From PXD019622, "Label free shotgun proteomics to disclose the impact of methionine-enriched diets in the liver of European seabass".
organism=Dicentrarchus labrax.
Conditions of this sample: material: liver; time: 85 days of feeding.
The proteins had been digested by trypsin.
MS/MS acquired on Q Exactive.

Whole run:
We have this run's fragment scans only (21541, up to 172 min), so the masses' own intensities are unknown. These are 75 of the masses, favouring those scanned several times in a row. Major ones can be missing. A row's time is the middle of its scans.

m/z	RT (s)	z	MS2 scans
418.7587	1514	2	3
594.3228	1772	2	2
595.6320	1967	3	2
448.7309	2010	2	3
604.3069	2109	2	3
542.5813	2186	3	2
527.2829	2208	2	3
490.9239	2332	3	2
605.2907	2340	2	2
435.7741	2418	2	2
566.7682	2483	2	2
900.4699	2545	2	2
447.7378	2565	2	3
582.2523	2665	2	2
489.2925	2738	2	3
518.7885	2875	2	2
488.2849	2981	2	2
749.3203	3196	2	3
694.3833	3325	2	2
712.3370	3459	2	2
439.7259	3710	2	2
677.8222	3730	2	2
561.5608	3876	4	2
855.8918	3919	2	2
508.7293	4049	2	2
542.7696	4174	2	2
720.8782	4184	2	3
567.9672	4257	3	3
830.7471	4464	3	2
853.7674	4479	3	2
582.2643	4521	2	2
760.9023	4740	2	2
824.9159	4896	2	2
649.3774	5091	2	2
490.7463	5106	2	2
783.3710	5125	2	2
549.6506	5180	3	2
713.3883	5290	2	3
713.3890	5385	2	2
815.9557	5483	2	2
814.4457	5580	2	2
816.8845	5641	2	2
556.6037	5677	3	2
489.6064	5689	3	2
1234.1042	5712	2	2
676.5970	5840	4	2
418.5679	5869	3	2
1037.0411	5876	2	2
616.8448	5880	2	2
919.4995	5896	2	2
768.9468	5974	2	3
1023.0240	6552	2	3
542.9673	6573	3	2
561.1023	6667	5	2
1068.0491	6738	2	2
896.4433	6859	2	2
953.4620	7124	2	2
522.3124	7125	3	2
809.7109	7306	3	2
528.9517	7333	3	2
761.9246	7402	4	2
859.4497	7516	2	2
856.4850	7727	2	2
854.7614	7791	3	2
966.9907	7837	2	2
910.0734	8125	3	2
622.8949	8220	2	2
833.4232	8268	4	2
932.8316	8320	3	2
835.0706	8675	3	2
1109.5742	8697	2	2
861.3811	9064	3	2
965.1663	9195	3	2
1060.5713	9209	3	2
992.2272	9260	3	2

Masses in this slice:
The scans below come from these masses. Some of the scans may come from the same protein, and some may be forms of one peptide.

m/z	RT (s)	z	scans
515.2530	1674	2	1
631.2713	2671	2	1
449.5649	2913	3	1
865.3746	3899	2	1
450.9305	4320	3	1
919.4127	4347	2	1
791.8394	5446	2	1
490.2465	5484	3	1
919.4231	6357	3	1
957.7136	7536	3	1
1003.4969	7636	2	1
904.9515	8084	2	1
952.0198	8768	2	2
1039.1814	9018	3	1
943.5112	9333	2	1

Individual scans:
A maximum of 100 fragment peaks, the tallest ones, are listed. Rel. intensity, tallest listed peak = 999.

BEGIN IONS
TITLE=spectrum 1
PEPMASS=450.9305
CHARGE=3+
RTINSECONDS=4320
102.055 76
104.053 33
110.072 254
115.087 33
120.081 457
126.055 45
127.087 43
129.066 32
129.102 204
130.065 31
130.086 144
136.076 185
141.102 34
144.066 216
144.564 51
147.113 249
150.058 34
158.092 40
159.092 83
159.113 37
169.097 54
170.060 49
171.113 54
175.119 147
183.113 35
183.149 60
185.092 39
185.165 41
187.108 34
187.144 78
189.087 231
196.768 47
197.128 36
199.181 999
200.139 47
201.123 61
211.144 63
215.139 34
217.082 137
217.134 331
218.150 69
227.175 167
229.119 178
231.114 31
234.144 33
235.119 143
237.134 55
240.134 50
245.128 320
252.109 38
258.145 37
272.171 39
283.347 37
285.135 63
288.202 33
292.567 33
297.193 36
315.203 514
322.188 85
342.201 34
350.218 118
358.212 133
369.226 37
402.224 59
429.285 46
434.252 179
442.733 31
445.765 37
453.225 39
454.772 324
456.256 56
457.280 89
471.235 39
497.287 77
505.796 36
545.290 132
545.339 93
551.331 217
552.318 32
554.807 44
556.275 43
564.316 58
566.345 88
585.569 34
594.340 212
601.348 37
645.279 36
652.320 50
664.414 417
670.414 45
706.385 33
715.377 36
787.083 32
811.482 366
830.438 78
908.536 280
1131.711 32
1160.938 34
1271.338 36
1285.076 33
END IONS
Suggested sequence: IIDTPFLVHPAK (prob. 99%)
From: Prominin 1 b (A0A8C4I9I1)
Explained peaks: immonium H = 110.072, immonium F = 120.081, y1-H2O = 129.102, y1-NH3 = 130.086, internal PA-CO = 141.102, y1 = 147.113, internal PA = 169.097, internal DT-CO = 189.087, a2 = 199.181, y2-H2O = 200.139, y2-NH3 = 201.123, internal DT = 217.082, internal PF-CO = 217.134, y2 = 218.150, b2 = 227.175, internal ID = 229.119, internal HP = 235.119, internal VH = 237.134, internal PF = 245.128, y3-H2O = 297.193, y3 = 315.203, b3 = 342.201, internal LVH = 350.218, internal PFL = 358.212, y4-H2O = 434.252, y8²⁺ = 454.772, internal PFLV = 457.280, internal FLVH = 497.287, y5 = 551.331, internal PFLVH = 594.340, y6 = 664.414, y7 = 811.482, y8 = 908.536

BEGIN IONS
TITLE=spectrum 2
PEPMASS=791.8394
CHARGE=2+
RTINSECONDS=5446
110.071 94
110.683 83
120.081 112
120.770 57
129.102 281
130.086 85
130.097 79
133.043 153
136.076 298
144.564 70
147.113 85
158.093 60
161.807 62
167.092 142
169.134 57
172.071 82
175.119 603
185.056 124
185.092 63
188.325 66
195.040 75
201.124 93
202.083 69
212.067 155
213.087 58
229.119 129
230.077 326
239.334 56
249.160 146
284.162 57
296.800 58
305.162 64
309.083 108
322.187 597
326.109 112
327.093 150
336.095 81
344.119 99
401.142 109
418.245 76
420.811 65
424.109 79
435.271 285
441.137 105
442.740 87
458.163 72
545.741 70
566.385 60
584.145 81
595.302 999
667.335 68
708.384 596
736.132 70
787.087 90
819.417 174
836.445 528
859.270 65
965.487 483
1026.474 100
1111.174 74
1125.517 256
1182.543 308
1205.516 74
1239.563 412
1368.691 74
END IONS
Suggested sequence: DNNGGC(cam)EQLC(cam)LFR (prob. 99%)
From: Low density lipoprotein receptor-related protein 1Ab (LOC127376798, A0A8C4EJQ8)
Explained peaks: immonium F = 120.081, immonium C(cam) = 133.043, y1-NH3 = 158.093, internal NG = 172.071, y1 = 175.119, a2 = 202.083, b2-H2O = 212.067, b2 = 230.077, y2-NH3 = 305.162, y2 = 322.187, b3-H2O = 326.109, b3-NH3 = 327.093, b3 = 344.119, b4 = 401.142, y3-NH3 = 418.245, y3 = 435.271, b5-NH3 = 441.137, b5 = 458.163, y4 = 595.302, y5 = 708.384, y6-NH3 = 819.417, y6 = 836.445, y7 = 965.487, y8 = 1125.517, y9 = 1182.543, y10 = 1239.563

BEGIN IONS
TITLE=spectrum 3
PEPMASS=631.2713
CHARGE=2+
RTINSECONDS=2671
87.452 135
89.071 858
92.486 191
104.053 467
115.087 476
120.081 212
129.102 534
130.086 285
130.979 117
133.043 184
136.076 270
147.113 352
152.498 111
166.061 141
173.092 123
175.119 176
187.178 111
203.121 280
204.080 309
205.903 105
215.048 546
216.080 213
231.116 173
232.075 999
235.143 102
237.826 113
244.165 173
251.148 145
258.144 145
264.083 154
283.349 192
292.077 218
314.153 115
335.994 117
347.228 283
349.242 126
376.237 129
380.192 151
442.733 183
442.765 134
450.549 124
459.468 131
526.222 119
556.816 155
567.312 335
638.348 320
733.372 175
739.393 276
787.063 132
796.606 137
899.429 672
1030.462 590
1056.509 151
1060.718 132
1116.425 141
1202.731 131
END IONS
Suggested sequence: AC(cam)MC(cam)TAGYSLK (prob. 99%)
From: Low density lipoprotein receptor-related protein 1Ab (LOC127376798, A0A8C4EJQ8)
Explained peaks: immonium M = 104.053, y1-H2O = 129.102, y1-NH3 = 130.086, immonium C(cam) = 133.043, immonium Y = 136.076, y1 = 147.113, a2 = 204.080, b2 = 232.075, y3 = 347.228, y5 = 567.312, y6 = 638.348, y7 = 739.393, y8 = 899.429, y9 = 1030.462

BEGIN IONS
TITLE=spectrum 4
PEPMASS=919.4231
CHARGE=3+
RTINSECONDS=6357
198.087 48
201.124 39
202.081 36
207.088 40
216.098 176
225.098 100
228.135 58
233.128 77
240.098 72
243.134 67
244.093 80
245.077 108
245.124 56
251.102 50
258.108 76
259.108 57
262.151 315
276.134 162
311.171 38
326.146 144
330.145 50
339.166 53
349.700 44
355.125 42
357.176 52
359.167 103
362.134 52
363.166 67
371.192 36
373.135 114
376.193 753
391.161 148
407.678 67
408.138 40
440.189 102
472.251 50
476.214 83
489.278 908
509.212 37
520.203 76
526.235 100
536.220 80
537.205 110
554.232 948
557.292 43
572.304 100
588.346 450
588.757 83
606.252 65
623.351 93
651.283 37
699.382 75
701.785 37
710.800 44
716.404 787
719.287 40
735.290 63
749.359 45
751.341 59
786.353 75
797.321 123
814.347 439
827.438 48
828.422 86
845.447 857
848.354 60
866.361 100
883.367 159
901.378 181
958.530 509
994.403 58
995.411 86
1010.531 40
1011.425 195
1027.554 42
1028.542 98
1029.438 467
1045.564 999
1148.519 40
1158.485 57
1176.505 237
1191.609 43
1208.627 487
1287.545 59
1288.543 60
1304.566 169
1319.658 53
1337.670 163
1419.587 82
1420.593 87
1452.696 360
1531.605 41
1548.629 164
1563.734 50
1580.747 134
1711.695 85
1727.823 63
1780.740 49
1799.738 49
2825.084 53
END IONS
Suggested sequence: HSTNNPYSQFQDEYSLEQVINSR (prob. 99%)
From: Sterol carrier protein 2 (scp2a, A0A8P4K8Q8)
Explained peaks: internal TN-H2O = 198.087, internal SL = 201.124, internal NS = 202.081, b2-H2O = 207.088, internal TN = 216.098, b2 = 225.098, internal QV = 228.135, internal EQ-H2O = 240.098, internal LE = 243.134, internal QD = 244.093, internal DE = 245.077, y2-NH3 = 245.124, internal YS = 251.102, internal EQ = 258.108, y2 = 262.151, internal QF = 276.134, b3 = 326.146, internal EQV-H2O = 339.166, y6-H2O²⁺ = 349.700, internal QDE-H2O = 355.125, internal EQV = 357.176, y3-NH3 = 359.167, internal SQF = 363.166, internal LEQ = 371.192, internal QDE = 373.135, y3 = 376.193, internal FQD = 391.161, b7²⁺ = 407.678, internal DEY = 408.138, b4 = 440.189, y4-NH3 = 472.251, internal PYSQ = 476.214, y4 = 489.278, internal FQDE = 520.203, a5 = 526.235, b5-H2O = 536.220, b5-NH3 = 537.205, b5 = 554.232, y5 = 588.346, b10²⁺ = 588.757, b6 = 651.283, y6-NH3 = 699.382, b12-NH3²⁺ = 701.785, y6 = 716.404, internal PYSQFQ = 751.341, a7 = 786.353, b7-NH3 = 797.321, b7 = 814.347, y7-H2O = 827.438, y7-NH3 = 828.422, y7 = 845.447, b8-H2O = 883.367, b8 = 901.378, y8 = 958.530, b9-H2O = 1011.425, y9-H2O = 1027.554, y9-NH3 = 1028.542, b9 = 1029.438, y9 = 1045.564, a10 = 1148.519, b10 = 1176.505, y10-NH3 = 1191.609, y10 = 1208.627, b11-NH3 = 1287.545, b11-NH3 iso1 = 1288.543, b11 = 1304.566, y11-H2O = 1319.658, y11 = 1337.670, b12 = 1419.587, b12 iso1 = 1420.593, y12 = 1452.696, b13-NH3 = 1531.605, b13 = 1548.629, y13-NH3 = 1563.734, y13 = 1580.747, b14 = 1711.695, y14 = 1727.823

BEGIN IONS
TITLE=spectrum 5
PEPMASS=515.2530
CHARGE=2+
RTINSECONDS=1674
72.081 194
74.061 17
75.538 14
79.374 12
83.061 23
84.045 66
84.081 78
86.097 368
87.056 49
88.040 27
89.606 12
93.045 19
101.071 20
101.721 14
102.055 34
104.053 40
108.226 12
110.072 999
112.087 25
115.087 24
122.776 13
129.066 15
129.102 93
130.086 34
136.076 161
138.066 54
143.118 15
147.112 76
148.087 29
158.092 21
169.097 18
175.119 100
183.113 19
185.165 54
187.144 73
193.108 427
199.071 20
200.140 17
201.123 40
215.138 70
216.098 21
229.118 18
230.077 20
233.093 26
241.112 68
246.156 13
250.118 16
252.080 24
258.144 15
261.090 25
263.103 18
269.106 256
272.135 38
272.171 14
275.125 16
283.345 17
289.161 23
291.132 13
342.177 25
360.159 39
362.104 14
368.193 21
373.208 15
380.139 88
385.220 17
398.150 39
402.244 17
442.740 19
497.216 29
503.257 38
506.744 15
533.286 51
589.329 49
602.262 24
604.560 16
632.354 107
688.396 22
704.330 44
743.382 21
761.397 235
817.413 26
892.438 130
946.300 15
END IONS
Suggested sequence: HMEVMINR (prob. 99%)
From: Sterol carrier protein 2 (scp2a, A0A8P4K8Q8)
Explained peaks: immonium V = 72.081, immonium E-H2O = 84.045, immonium L/I = 86.097, immonium N = 87.056, immonium E = 102.055, immonium M = 104.053, immonium H = 110.072, immonium R-NH3 = 112.087, y1-NH3 = 158.092, y1 = 175.119, internal EV-CO = 201.123, internal EV = 229.118, internal ME-CO = 233.093, a2 = 241.112, internal ME = 261.090, b2 = 269.106, y2-NH3 = 272.135, y2 = 289.161, internal MEV = 360.159, b3-H2O = 380.139, y3-NH3 = 385.220, b3 = 398.150, y3 = 402.244, b4 = 497.216, y4 = 533.286, y5 = 632.354, y6-H2O = 743.382, y6 = 761.397, y7 = 892.438

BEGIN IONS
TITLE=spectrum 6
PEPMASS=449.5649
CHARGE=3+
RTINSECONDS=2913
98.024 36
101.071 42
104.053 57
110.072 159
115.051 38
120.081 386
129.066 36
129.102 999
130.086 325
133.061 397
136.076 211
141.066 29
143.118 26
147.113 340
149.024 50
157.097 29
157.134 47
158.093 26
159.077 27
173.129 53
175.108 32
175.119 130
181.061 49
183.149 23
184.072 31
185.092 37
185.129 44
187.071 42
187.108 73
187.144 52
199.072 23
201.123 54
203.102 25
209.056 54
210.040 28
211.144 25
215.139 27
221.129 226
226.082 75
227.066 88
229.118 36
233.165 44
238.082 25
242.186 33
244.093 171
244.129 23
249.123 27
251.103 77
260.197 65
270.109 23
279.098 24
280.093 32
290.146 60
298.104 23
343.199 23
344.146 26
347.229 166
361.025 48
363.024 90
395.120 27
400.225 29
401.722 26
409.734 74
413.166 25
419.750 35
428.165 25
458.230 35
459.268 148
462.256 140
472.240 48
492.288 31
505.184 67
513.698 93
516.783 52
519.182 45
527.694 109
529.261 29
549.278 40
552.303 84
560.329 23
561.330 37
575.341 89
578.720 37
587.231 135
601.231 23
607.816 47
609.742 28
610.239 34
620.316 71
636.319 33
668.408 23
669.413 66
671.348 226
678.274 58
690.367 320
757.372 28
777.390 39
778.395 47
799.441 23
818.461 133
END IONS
Suggested sequence: DQADVKDLDSLK (prob. 99%)
From: Phospholipase B-like (plbd1a, A0A8C4EM23)
Explained peaks: immonium Q = 101.071, y1-H2O = 129.102, y1-NH3 = 130.086, y1 = 147.113, b2-H2O = 226.082, b2-NH3 = 227.066, y2-H2O = 242.186, b2 = 244.093, y2 = 260.197, b3-NH3 = 298.104, internal DVK = 343.199, internal DLD = 344.146, y3 = 347.229, y7²⁺ = 409.734, y8²⁺ = 459.268, y4 = 462.256, internal KDLD = 472.240, y9²⁺ = 516.783, y10²⁺ = 552.303, y5 = 575.341, y11-NH3²⁺ = 607.816, y6 = 690.367, y7 = 818.461

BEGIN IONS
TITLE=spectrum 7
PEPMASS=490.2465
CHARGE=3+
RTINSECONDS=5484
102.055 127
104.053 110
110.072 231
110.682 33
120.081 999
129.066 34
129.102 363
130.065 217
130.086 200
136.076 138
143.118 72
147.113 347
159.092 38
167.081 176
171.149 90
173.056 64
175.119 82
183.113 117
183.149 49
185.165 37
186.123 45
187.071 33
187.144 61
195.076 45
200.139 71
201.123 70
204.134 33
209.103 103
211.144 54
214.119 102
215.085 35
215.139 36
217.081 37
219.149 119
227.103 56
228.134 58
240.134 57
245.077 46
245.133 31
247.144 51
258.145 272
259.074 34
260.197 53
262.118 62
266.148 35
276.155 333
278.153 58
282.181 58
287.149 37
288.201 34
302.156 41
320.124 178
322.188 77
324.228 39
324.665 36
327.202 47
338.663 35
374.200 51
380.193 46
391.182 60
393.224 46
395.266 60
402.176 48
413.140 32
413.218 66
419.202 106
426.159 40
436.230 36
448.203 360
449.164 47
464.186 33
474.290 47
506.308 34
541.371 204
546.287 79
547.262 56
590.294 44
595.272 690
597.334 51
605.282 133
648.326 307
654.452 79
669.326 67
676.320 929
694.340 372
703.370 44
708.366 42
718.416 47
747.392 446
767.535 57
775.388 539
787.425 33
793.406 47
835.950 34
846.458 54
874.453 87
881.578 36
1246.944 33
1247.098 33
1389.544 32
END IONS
Suggested sequence: FRDWAVVFGDEK (prob. 99%)
From: B30.2/SPRY domain-containing protein (spryd4, A0A8C4IJ17)
Explained peaks: immonium E = 102.055, immonium F = 120.081, y1-H2O = 129.102, y1-NH3 = 130.086, y1 = 147.113, immonium W = 159.092, internal GD = 173.056, internal DE-CO = 217.081, internal VF-CO = 219.149, internal DE = 245.077, internal VF = 247.144, y2-H2O = 258.145, y2 = 276.155, b2-NH3 = 287.149, internal FGD = 320.124, b5²⁺ = 338.663, y3 = 391.182, b3-NH3 = 402.176, b3 = 419.202, y4 = 448.203, internal FGDE = 449.164, y5 = 595.272, b4 = 605.282, a5 = 648.326, b5 = 676.320, y6 = 694.340, a6 = 747.392, b6 = 775.388, y7 = 793.406, a7 = 846.458, b7 = 874.453

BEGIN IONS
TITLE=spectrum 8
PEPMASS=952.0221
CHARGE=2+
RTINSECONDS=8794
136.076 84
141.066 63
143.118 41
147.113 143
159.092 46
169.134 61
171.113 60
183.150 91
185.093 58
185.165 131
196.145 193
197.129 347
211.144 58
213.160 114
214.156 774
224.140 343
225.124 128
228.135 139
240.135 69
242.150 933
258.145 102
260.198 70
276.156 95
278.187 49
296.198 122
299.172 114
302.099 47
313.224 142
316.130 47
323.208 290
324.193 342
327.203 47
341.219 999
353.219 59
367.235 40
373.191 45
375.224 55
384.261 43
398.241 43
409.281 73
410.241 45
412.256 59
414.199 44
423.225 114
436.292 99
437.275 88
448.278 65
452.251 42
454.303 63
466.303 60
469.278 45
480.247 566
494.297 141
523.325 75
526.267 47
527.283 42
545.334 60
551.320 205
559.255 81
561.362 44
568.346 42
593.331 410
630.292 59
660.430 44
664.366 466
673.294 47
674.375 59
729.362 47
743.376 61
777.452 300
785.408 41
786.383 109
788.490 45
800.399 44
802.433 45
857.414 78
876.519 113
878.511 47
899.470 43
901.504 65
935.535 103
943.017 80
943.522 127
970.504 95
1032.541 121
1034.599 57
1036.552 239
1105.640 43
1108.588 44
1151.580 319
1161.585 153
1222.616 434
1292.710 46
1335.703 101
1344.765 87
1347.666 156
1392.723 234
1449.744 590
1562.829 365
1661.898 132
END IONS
Suggested sequence: QLVLGGLADC(cam)VLALGFEK (prob. 99%)
From: Sterol carrier protein 2 (scp2a, A0A8P4K8Q8)
Explained peaks: internal LG-CO = 143.118, y1 = 147.113, internal LG = 171.113, internal LV-CO = 185.165, internal LV = 213.160, a2 = 214.156, b2-H2O = 224.140, b2-NH3 = 225.124, internal LGG = 228.135, b2 = 242.150, y2-H2O = 258.145, y2 = 276.156, internal GGLA = 299.172, a3 = 313.224, b3-H2O = 323.208, b3-NH3 = 324.193, internal VLGG = 327.203, b3 = 341.219, internal C(cam)VL = 373.191, y3 = 423.225, b4-H2O = 436.292, b4-NH3 = 437.275, b4 = 454.303, y4 = 480.247, b5-NH3 = 494.297, b6-NH3 = 551.320, b6 = 568.346, y5 = 593.331, y6 = 664.366, y7 = 777.452, y8 = 876.519, prec-H2O²⁺ = 943.017, prec-H2O²⁺ iso1 = 943.522, y9 = 1036.552, b11-H2O = 1108.588, y10 = 1151.580, y11 = 1222.616, b13-H2O = 1292.710, y12 = 1335.703, y13 = 1392.723, y14 = 1449.744, y15 = 1562.829, y16 = 1661.898

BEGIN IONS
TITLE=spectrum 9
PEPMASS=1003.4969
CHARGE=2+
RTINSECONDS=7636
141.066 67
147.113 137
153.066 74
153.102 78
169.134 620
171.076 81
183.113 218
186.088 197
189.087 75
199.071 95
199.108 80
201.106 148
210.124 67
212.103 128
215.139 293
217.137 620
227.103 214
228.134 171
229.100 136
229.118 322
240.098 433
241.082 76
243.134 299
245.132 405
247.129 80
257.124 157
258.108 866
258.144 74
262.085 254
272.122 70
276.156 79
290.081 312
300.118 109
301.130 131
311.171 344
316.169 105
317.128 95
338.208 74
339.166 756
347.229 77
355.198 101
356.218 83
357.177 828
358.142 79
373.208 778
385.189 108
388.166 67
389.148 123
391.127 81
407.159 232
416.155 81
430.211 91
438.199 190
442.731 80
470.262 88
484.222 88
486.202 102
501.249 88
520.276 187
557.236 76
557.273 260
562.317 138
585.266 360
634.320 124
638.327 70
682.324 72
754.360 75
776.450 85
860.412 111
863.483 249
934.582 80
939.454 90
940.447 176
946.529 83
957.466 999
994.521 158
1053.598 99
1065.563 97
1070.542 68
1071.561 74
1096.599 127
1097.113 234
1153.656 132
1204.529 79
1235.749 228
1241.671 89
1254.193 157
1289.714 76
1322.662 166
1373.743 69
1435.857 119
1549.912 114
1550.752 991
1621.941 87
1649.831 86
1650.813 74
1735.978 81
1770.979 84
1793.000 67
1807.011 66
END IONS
Suggested sequence: EQVVPMEQAMSTLSQSIK (prob. 99%)
From: Prominin 1 b (A0A8C4I9I1)
Explained peaks: y1 = 147.113, b2-H2O = 240.098, b2-NH3 = 241.082, b2 = 258.108, b3-H2O = 339.166, y3 = 347.229, b3 = 357.177, internal PME = 358.142, internal MEQ = 389.148, internal PMEQ = 486.202, internal PMEQA = 557.236, y5 = 562.317, y7 = 776.450, y8 = 863.483, y9 = 994.521, y10 = 1065.563, y12 = 1322.662, y14 = 1550.752, y15 = 1649.831

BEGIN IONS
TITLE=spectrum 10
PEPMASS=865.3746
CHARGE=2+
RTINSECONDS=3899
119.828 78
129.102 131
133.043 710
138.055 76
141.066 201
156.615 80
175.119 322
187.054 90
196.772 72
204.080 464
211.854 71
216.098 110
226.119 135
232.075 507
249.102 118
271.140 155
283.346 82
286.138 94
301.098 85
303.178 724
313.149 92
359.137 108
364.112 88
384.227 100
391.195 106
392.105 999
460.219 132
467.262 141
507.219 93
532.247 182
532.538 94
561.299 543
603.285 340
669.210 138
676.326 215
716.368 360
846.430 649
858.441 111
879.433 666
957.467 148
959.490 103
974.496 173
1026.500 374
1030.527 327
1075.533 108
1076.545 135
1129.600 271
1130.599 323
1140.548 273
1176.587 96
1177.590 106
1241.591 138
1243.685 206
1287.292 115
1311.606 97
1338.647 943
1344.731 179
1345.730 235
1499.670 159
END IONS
Suggested sequence: C(cam)AC(cam)PTNFYLANDQR (prob. 99%)
From: Low density lipoprotein receptor-related protein 1Ab (LOC127376798, A0A8C4EJQ8)
Explained peaks: a1 = 133.043, y1 = 175.119, a2 = 204.080, internal TN = 216.098, b2 = 232.075, y2 = 303.178, internal PTN = 313.149, internal C(cam)PT = 359.137, a3 = 364.112, b3 = 392.105, internal PTNF = 460.219, y4 = 532.247, y5 = 603.285, y6 = 716.368, y7 = 879.433, y8 = 1026.500, y9 = 1140.548, y10 = 1241.591, y11 = 1338.647

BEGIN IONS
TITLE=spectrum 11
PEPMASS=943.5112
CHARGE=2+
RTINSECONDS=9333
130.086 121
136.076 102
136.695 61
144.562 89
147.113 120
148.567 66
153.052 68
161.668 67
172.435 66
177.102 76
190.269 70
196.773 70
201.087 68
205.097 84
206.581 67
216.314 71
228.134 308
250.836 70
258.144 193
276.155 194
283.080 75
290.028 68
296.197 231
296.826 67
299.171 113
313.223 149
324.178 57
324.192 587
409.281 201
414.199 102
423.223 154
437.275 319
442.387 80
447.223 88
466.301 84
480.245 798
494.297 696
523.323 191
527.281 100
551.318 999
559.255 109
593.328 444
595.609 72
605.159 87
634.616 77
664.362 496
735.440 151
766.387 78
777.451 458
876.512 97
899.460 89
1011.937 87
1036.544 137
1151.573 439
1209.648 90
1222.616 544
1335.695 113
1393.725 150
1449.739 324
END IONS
Relative to scan 8, the neutral mass is about 17.02 Da lighter. The peaks in common include scan 8's y6, y7, y8, y9, y10, y11, y12 and y14. Moved by the same mass: scan 8's b3 to 324.192, b4 to 437.275, b6 to 551.318.
Suggested sequence: (pyro)-QLVLGGLADC(cam)VLALGFEK (prob. 99%)
From: Sterol carrier protein 2 (scp2a, A0A8P4K8Q8)
Explained peaks: y1-NH3 = 130.086, y1 = 147.113, internal GF-CO = 177.102, internal GF = 205.097, internal LGG = 228.134, y2-H2O = 258.144, y2 = 276.155, a3 = 296.197, internal GGLA = 299.171, b3 = 324.192, a4 = 409.281, y3 = 423.223, b4 = 437.275, internal LGFE = 447.223, a5 = 466.301, y4 = 480.245, b5 = 494.297, a6 = 523.323, b6 = 551.318, y5 = 593.328, y6 = 664.362, b8 = 735.440, y7 = 777.451, y8 = 876.512, y9 = 1036.544, y10 = 1151.573, y11 = 1222.616, y12 = 1335.695, y14 = 1449.739

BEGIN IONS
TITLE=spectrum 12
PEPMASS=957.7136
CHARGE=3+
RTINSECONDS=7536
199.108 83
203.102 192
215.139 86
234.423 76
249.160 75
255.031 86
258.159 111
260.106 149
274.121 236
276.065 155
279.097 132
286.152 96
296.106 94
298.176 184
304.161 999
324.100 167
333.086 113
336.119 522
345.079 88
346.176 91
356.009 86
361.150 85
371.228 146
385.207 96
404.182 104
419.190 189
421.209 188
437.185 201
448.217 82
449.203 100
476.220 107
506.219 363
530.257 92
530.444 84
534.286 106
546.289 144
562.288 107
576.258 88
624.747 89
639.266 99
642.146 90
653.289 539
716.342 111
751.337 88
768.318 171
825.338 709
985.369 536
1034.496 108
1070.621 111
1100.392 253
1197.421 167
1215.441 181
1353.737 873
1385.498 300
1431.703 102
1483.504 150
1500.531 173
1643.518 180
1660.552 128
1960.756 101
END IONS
Suggested sequence: TTLC(cam)YLSSWVC(cam)DGNNDC(cam)GDFSDER (prob. 99%)
From: Low density lipoprotein receptor-related protein 1Ab (LOC127376798, A0A8C4EJQ8)
Explained peaks: b2 = 203.102, internal TL = 215.139, internal VC(cam) = 260.106, internal LC(cam) = 274.121, internal C(cam)D = 276.065, y2-H2O = 286.152, internal C(cam)Y-CO = 296.106, b3-H2O = 298.176, y2 = 304.161, internal C(cam)Y = 324.100, internal C(cam)DG = 333.086, internal SSW = 361.150, y3 = 419.190, internal LC(cam)Y = 437.185, b4 = 476.220, y4 = 506.219, y5 = 653.289, y6 = 768.318, y7 = 825.338, y8 = 985.369, y9 = 1100.392, y10-NH3 = 1197.421, y12 = 1385.498, y13-NH3 = 1483.504, y13 = 1500.531, y14-NH3 = 1643.518, y14 = 1660.552

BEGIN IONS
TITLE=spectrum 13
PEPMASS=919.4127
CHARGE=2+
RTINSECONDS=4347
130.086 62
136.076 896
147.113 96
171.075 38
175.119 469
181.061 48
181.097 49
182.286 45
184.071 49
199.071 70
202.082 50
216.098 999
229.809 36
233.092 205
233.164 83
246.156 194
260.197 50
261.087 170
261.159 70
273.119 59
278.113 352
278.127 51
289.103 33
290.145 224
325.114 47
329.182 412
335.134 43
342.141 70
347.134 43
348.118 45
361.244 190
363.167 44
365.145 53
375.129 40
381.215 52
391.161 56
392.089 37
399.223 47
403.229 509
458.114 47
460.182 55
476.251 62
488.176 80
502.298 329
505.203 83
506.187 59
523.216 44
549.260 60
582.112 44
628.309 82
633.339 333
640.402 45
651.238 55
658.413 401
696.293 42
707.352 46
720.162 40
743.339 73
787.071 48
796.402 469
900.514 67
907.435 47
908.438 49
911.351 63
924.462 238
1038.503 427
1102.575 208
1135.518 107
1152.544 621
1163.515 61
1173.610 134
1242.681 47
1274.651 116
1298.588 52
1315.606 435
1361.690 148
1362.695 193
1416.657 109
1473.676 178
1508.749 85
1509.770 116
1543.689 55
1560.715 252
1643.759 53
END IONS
Suggested sequence: YNSGTYNNQYMVLDR (prob. 99%)
From: Phospholipase B-like (plbd1a, A0A8C4EM23)
Explained peaks: immonium Y = 136.076, y1 = 175.119, internal NS-H2O = 184.071, internal NS = 202.082, b2-NH3 = 261.087, y2-NH3 = 273.119, b2 = 278.113, y2 = 290.145, b3-H2O = 347.134, b3-NH3 = 348.118, b3 = 365.145, y3 = 403.229, y4 = 502.298, b5-H2O = 505.203, b5-NH3 = 506.187, b5 = 523.216, y5 = 633.339, y6 = 796.402, y7-NH3 = 907.435, y7-NH3 iso1 = 908.438, y7 = 924.462, y8 = 1038.503, y9-NH3 = 1135.518, y9 = 1152.544, y10-NH3 = 1298.588, y10 = 1315.606, y11 = 1416.657, y12 = 1473.676, y13-NH3 = 1543.689, y13 = 1560.715
Looks chimeric with: SQIFSTASDNQPTVTIK (2+, m/z 918.97): y1 = 147.113, b2 = 216.098, y2 = 260.197, b3 = 329.182, y3 = 361.244, b4 = 476.251, y6 = 658.413, y8 = 900.514, y10 = 1102.575, y11 = 1173.610, y12 = 1274.651, y13 = 1361.690, y14 = 1508.749

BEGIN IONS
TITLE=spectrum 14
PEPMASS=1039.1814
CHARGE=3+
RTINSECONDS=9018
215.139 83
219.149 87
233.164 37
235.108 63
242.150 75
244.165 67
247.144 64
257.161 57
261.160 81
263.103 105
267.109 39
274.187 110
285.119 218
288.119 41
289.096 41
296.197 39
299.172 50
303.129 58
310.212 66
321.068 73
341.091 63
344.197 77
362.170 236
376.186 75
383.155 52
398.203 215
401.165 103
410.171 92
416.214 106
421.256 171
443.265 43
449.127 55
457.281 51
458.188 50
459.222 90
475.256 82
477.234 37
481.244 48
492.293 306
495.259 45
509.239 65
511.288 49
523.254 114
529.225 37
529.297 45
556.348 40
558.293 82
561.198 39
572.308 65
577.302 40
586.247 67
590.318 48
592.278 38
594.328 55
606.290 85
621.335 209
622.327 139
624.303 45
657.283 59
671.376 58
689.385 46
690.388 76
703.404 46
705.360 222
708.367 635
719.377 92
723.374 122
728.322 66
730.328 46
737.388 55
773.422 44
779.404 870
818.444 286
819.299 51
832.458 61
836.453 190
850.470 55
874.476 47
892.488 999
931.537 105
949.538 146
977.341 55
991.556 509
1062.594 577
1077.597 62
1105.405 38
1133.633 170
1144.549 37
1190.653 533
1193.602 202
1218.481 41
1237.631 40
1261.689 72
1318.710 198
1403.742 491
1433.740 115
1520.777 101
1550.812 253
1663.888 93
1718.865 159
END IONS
Suggested sequence: VFDFLTLLQC(cam)C(cam)PTSDGAGAAVLASEAFVR (prob. 99%)
From: Sterol carrier protein 2 (scp2a, A0A8P4K8Q8)
Explained peaks: internal LT = 215.139, a2 = 219.149, internal FL-CO = 233.164, internal FD-CO = 235.108, internal LQ = 242.150, b2 = 247.144, y2-NH3 = 257.161, internal FL = 261.160, internal FD = 263.103, y2 = 274.187, internal ASE = 288.119, internal QC(cam) = 289.096, internal GAAV = 299.172, internal C(cam)C(cam) = 321.068, b3 = 362.170, internal DFL = 376.186, internal PTSD = 401.165, internal FDF = 410.171, y3 = 421.256, internal QC(cam)C(cam) = 449.127, internal PTSDG = 458.188, internal DFLT = 477.234, a4 = 481.244, y4 = 492.293, b4 = 509.239, internal FDFL = 523.254, internal PTSDGA = 529.225, a5 = 594.328, y5 = 621.335, b5 = 622.327, b6-H2O = 705.360, y6 = 708.367, b6 = 723.374, y7 = 779.404, b7-H2O = 818.444, b7 = 836.453, y8-H2O = 874.476, y8 = 892.488, b8-H2O = 931.537, b8 = 949.538, y9 = 991.556, y10 = 1062.594, b9 = 1077.597, y11 = 1133.633, y12 = 1190.653, b10 = 1237.631, y13 = 1261.689, y14 = 1318.710, y15 = 1433.740, y16 = 1520.777, y18 = 1718.865
Looks chimeric with: NSTIIFPLPLEMMQGFIK (2+, m/z 1040.06): b3 = 303.129, b4 = 416.214, b5 = 529.297, b7 = 773.422, y10 = 1193.602, y12 = 1403.742, y13 = 1550.812, y14 = 1663.888

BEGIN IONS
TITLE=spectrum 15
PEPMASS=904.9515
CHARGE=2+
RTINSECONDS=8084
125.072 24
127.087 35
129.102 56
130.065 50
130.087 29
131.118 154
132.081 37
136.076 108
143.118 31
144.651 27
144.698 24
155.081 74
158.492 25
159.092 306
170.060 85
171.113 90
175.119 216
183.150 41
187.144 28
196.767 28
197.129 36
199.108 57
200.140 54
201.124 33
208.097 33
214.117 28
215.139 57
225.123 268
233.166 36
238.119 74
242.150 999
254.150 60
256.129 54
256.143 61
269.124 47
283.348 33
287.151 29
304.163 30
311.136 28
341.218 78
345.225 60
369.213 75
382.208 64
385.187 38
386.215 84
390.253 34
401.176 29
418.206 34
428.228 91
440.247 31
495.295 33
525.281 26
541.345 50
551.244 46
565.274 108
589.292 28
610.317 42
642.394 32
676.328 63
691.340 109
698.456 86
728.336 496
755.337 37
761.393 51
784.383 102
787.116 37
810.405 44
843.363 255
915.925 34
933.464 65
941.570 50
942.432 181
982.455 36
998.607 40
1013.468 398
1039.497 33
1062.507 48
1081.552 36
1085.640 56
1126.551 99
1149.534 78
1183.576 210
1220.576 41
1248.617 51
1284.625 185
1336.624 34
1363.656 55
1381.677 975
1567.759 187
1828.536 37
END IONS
Suggested sequence: IQWPTGLAVDYFNER (prob. 99%)
From: Low density lipoprotein receptor-related protein 1Ab (LOC127376798, A0A8C4EJQ8)
Explained peaks: immonium Y = 136.076, internal GL-CO = 143.118, immonium W = 159.092, internal GL = 171.113, y1 = 175.119, internal PT = 199.108, b2-NH3 = 225.123, internal PTG-H2O = 238.119, b2 = 242.150, internal PTG = 256.129, y2 = 304.163, internal GLAV = 341.218, internal PTGL = 369.213, internal WPT = 385.187, y3-NH3 = 401.176, y3 = 418.206, b3 = 428.228, b4 = 525.281, y4 = 565.274, y12²⁺ = 691.340, y5 = 728.336, y13²⁺ = 784.383, y6 = 843.363, y7 = 942.432, y8 = 1013.468, y9 = 1126.551, y10 = 1183.576, y11 = 1284.625, y12-H2O = 1363.656, y12 = 1381.677, y13 = 1567.759

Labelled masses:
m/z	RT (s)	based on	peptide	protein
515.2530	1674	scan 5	HMEVMINR	scp2a
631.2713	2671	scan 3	AC(cam)MC(cam)TAGYSLK	Low density lipoprotein receptor-related protein 1Ab (A0A8C4EJQ8)
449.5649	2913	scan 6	DQADVKDLDSLK	plbd1a
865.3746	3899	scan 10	C(cam)AC(cam)PTNFYLANDQR	Low density lipoprotein receptor-related protein 1Ab (A0A8C4EJQ8)
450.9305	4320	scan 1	IIDTPFLVHPAK	Prominin 1 b (A0A8C4I9I1)
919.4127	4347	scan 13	YNSGTYNNQYMVLDR	plbd1a
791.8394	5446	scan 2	DNNGGC(cam)EQLC(cam)LFR	Low density lipoprotein receptor-related protein 1Ab (A0A8C4EJQ8)
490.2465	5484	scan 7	FRDWAVVFGDEK	spryd4
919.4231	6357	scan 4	HSTNNPYSQFQDEYSLEQVINSR	scp2a
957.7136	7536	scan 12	TTLC(cam)YLSSWVC(cam)DGNNDC(cam)GDFSDER	Low density lipoprotein receptor-related protein 1Ab (A0A8C4EJQ8)
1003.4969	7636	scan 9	EQVVPMEQAMSTLSQSIK	Prominin 1 b (A0A8C4I9I1)
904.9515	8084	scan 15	IQWPTGLAVDYFNER	Low density lipoprotein receptor-related protein 1Ab (A0A8C4EJQ8)
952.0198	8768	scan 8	QLVLGGLADC(cam)VLALGFEK	scp2a
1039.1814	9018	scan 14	VFDFLTLLQC(cam)C(cam)PTSDGAGAAVLASEAFVR	scp2a
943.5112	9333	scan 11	(pyro)-QLVLGGLADC(cam)VLALGFEK	scp2a

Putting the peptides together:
- Scans 1 and 9: 2 peptides of Prominin 1 b (A0A8C4I9I1). These scans cover residues 546-557 and 703-720 of its 870 residues.
- Scans 2, 3, 10, 12 and 15: 5 peptides of Low density lipoprotein receptor-related protein 1Ab (LOC127376798, A0A8C4EJQ8). These scans cover residues 1869-1879, 2160-2172, 2661-2684, 3315-3328 and 4050-4064 of its 4566 residues.
- Scans 4, 5, 8, 11 and 14: 4 peptides of Sterol carrier protein 2 (scp2a, A0A8P4K8Q8). These scans cover residues 101-118, 138-145, 186-208 and 210-238 of its 547 residues.
- Scans 6 and 13: 2 peptides of Phospholipase B-like (plbd1a, A0A8C4EM23). These scans cover residues 333-347 and 427-438 of its 538 residues.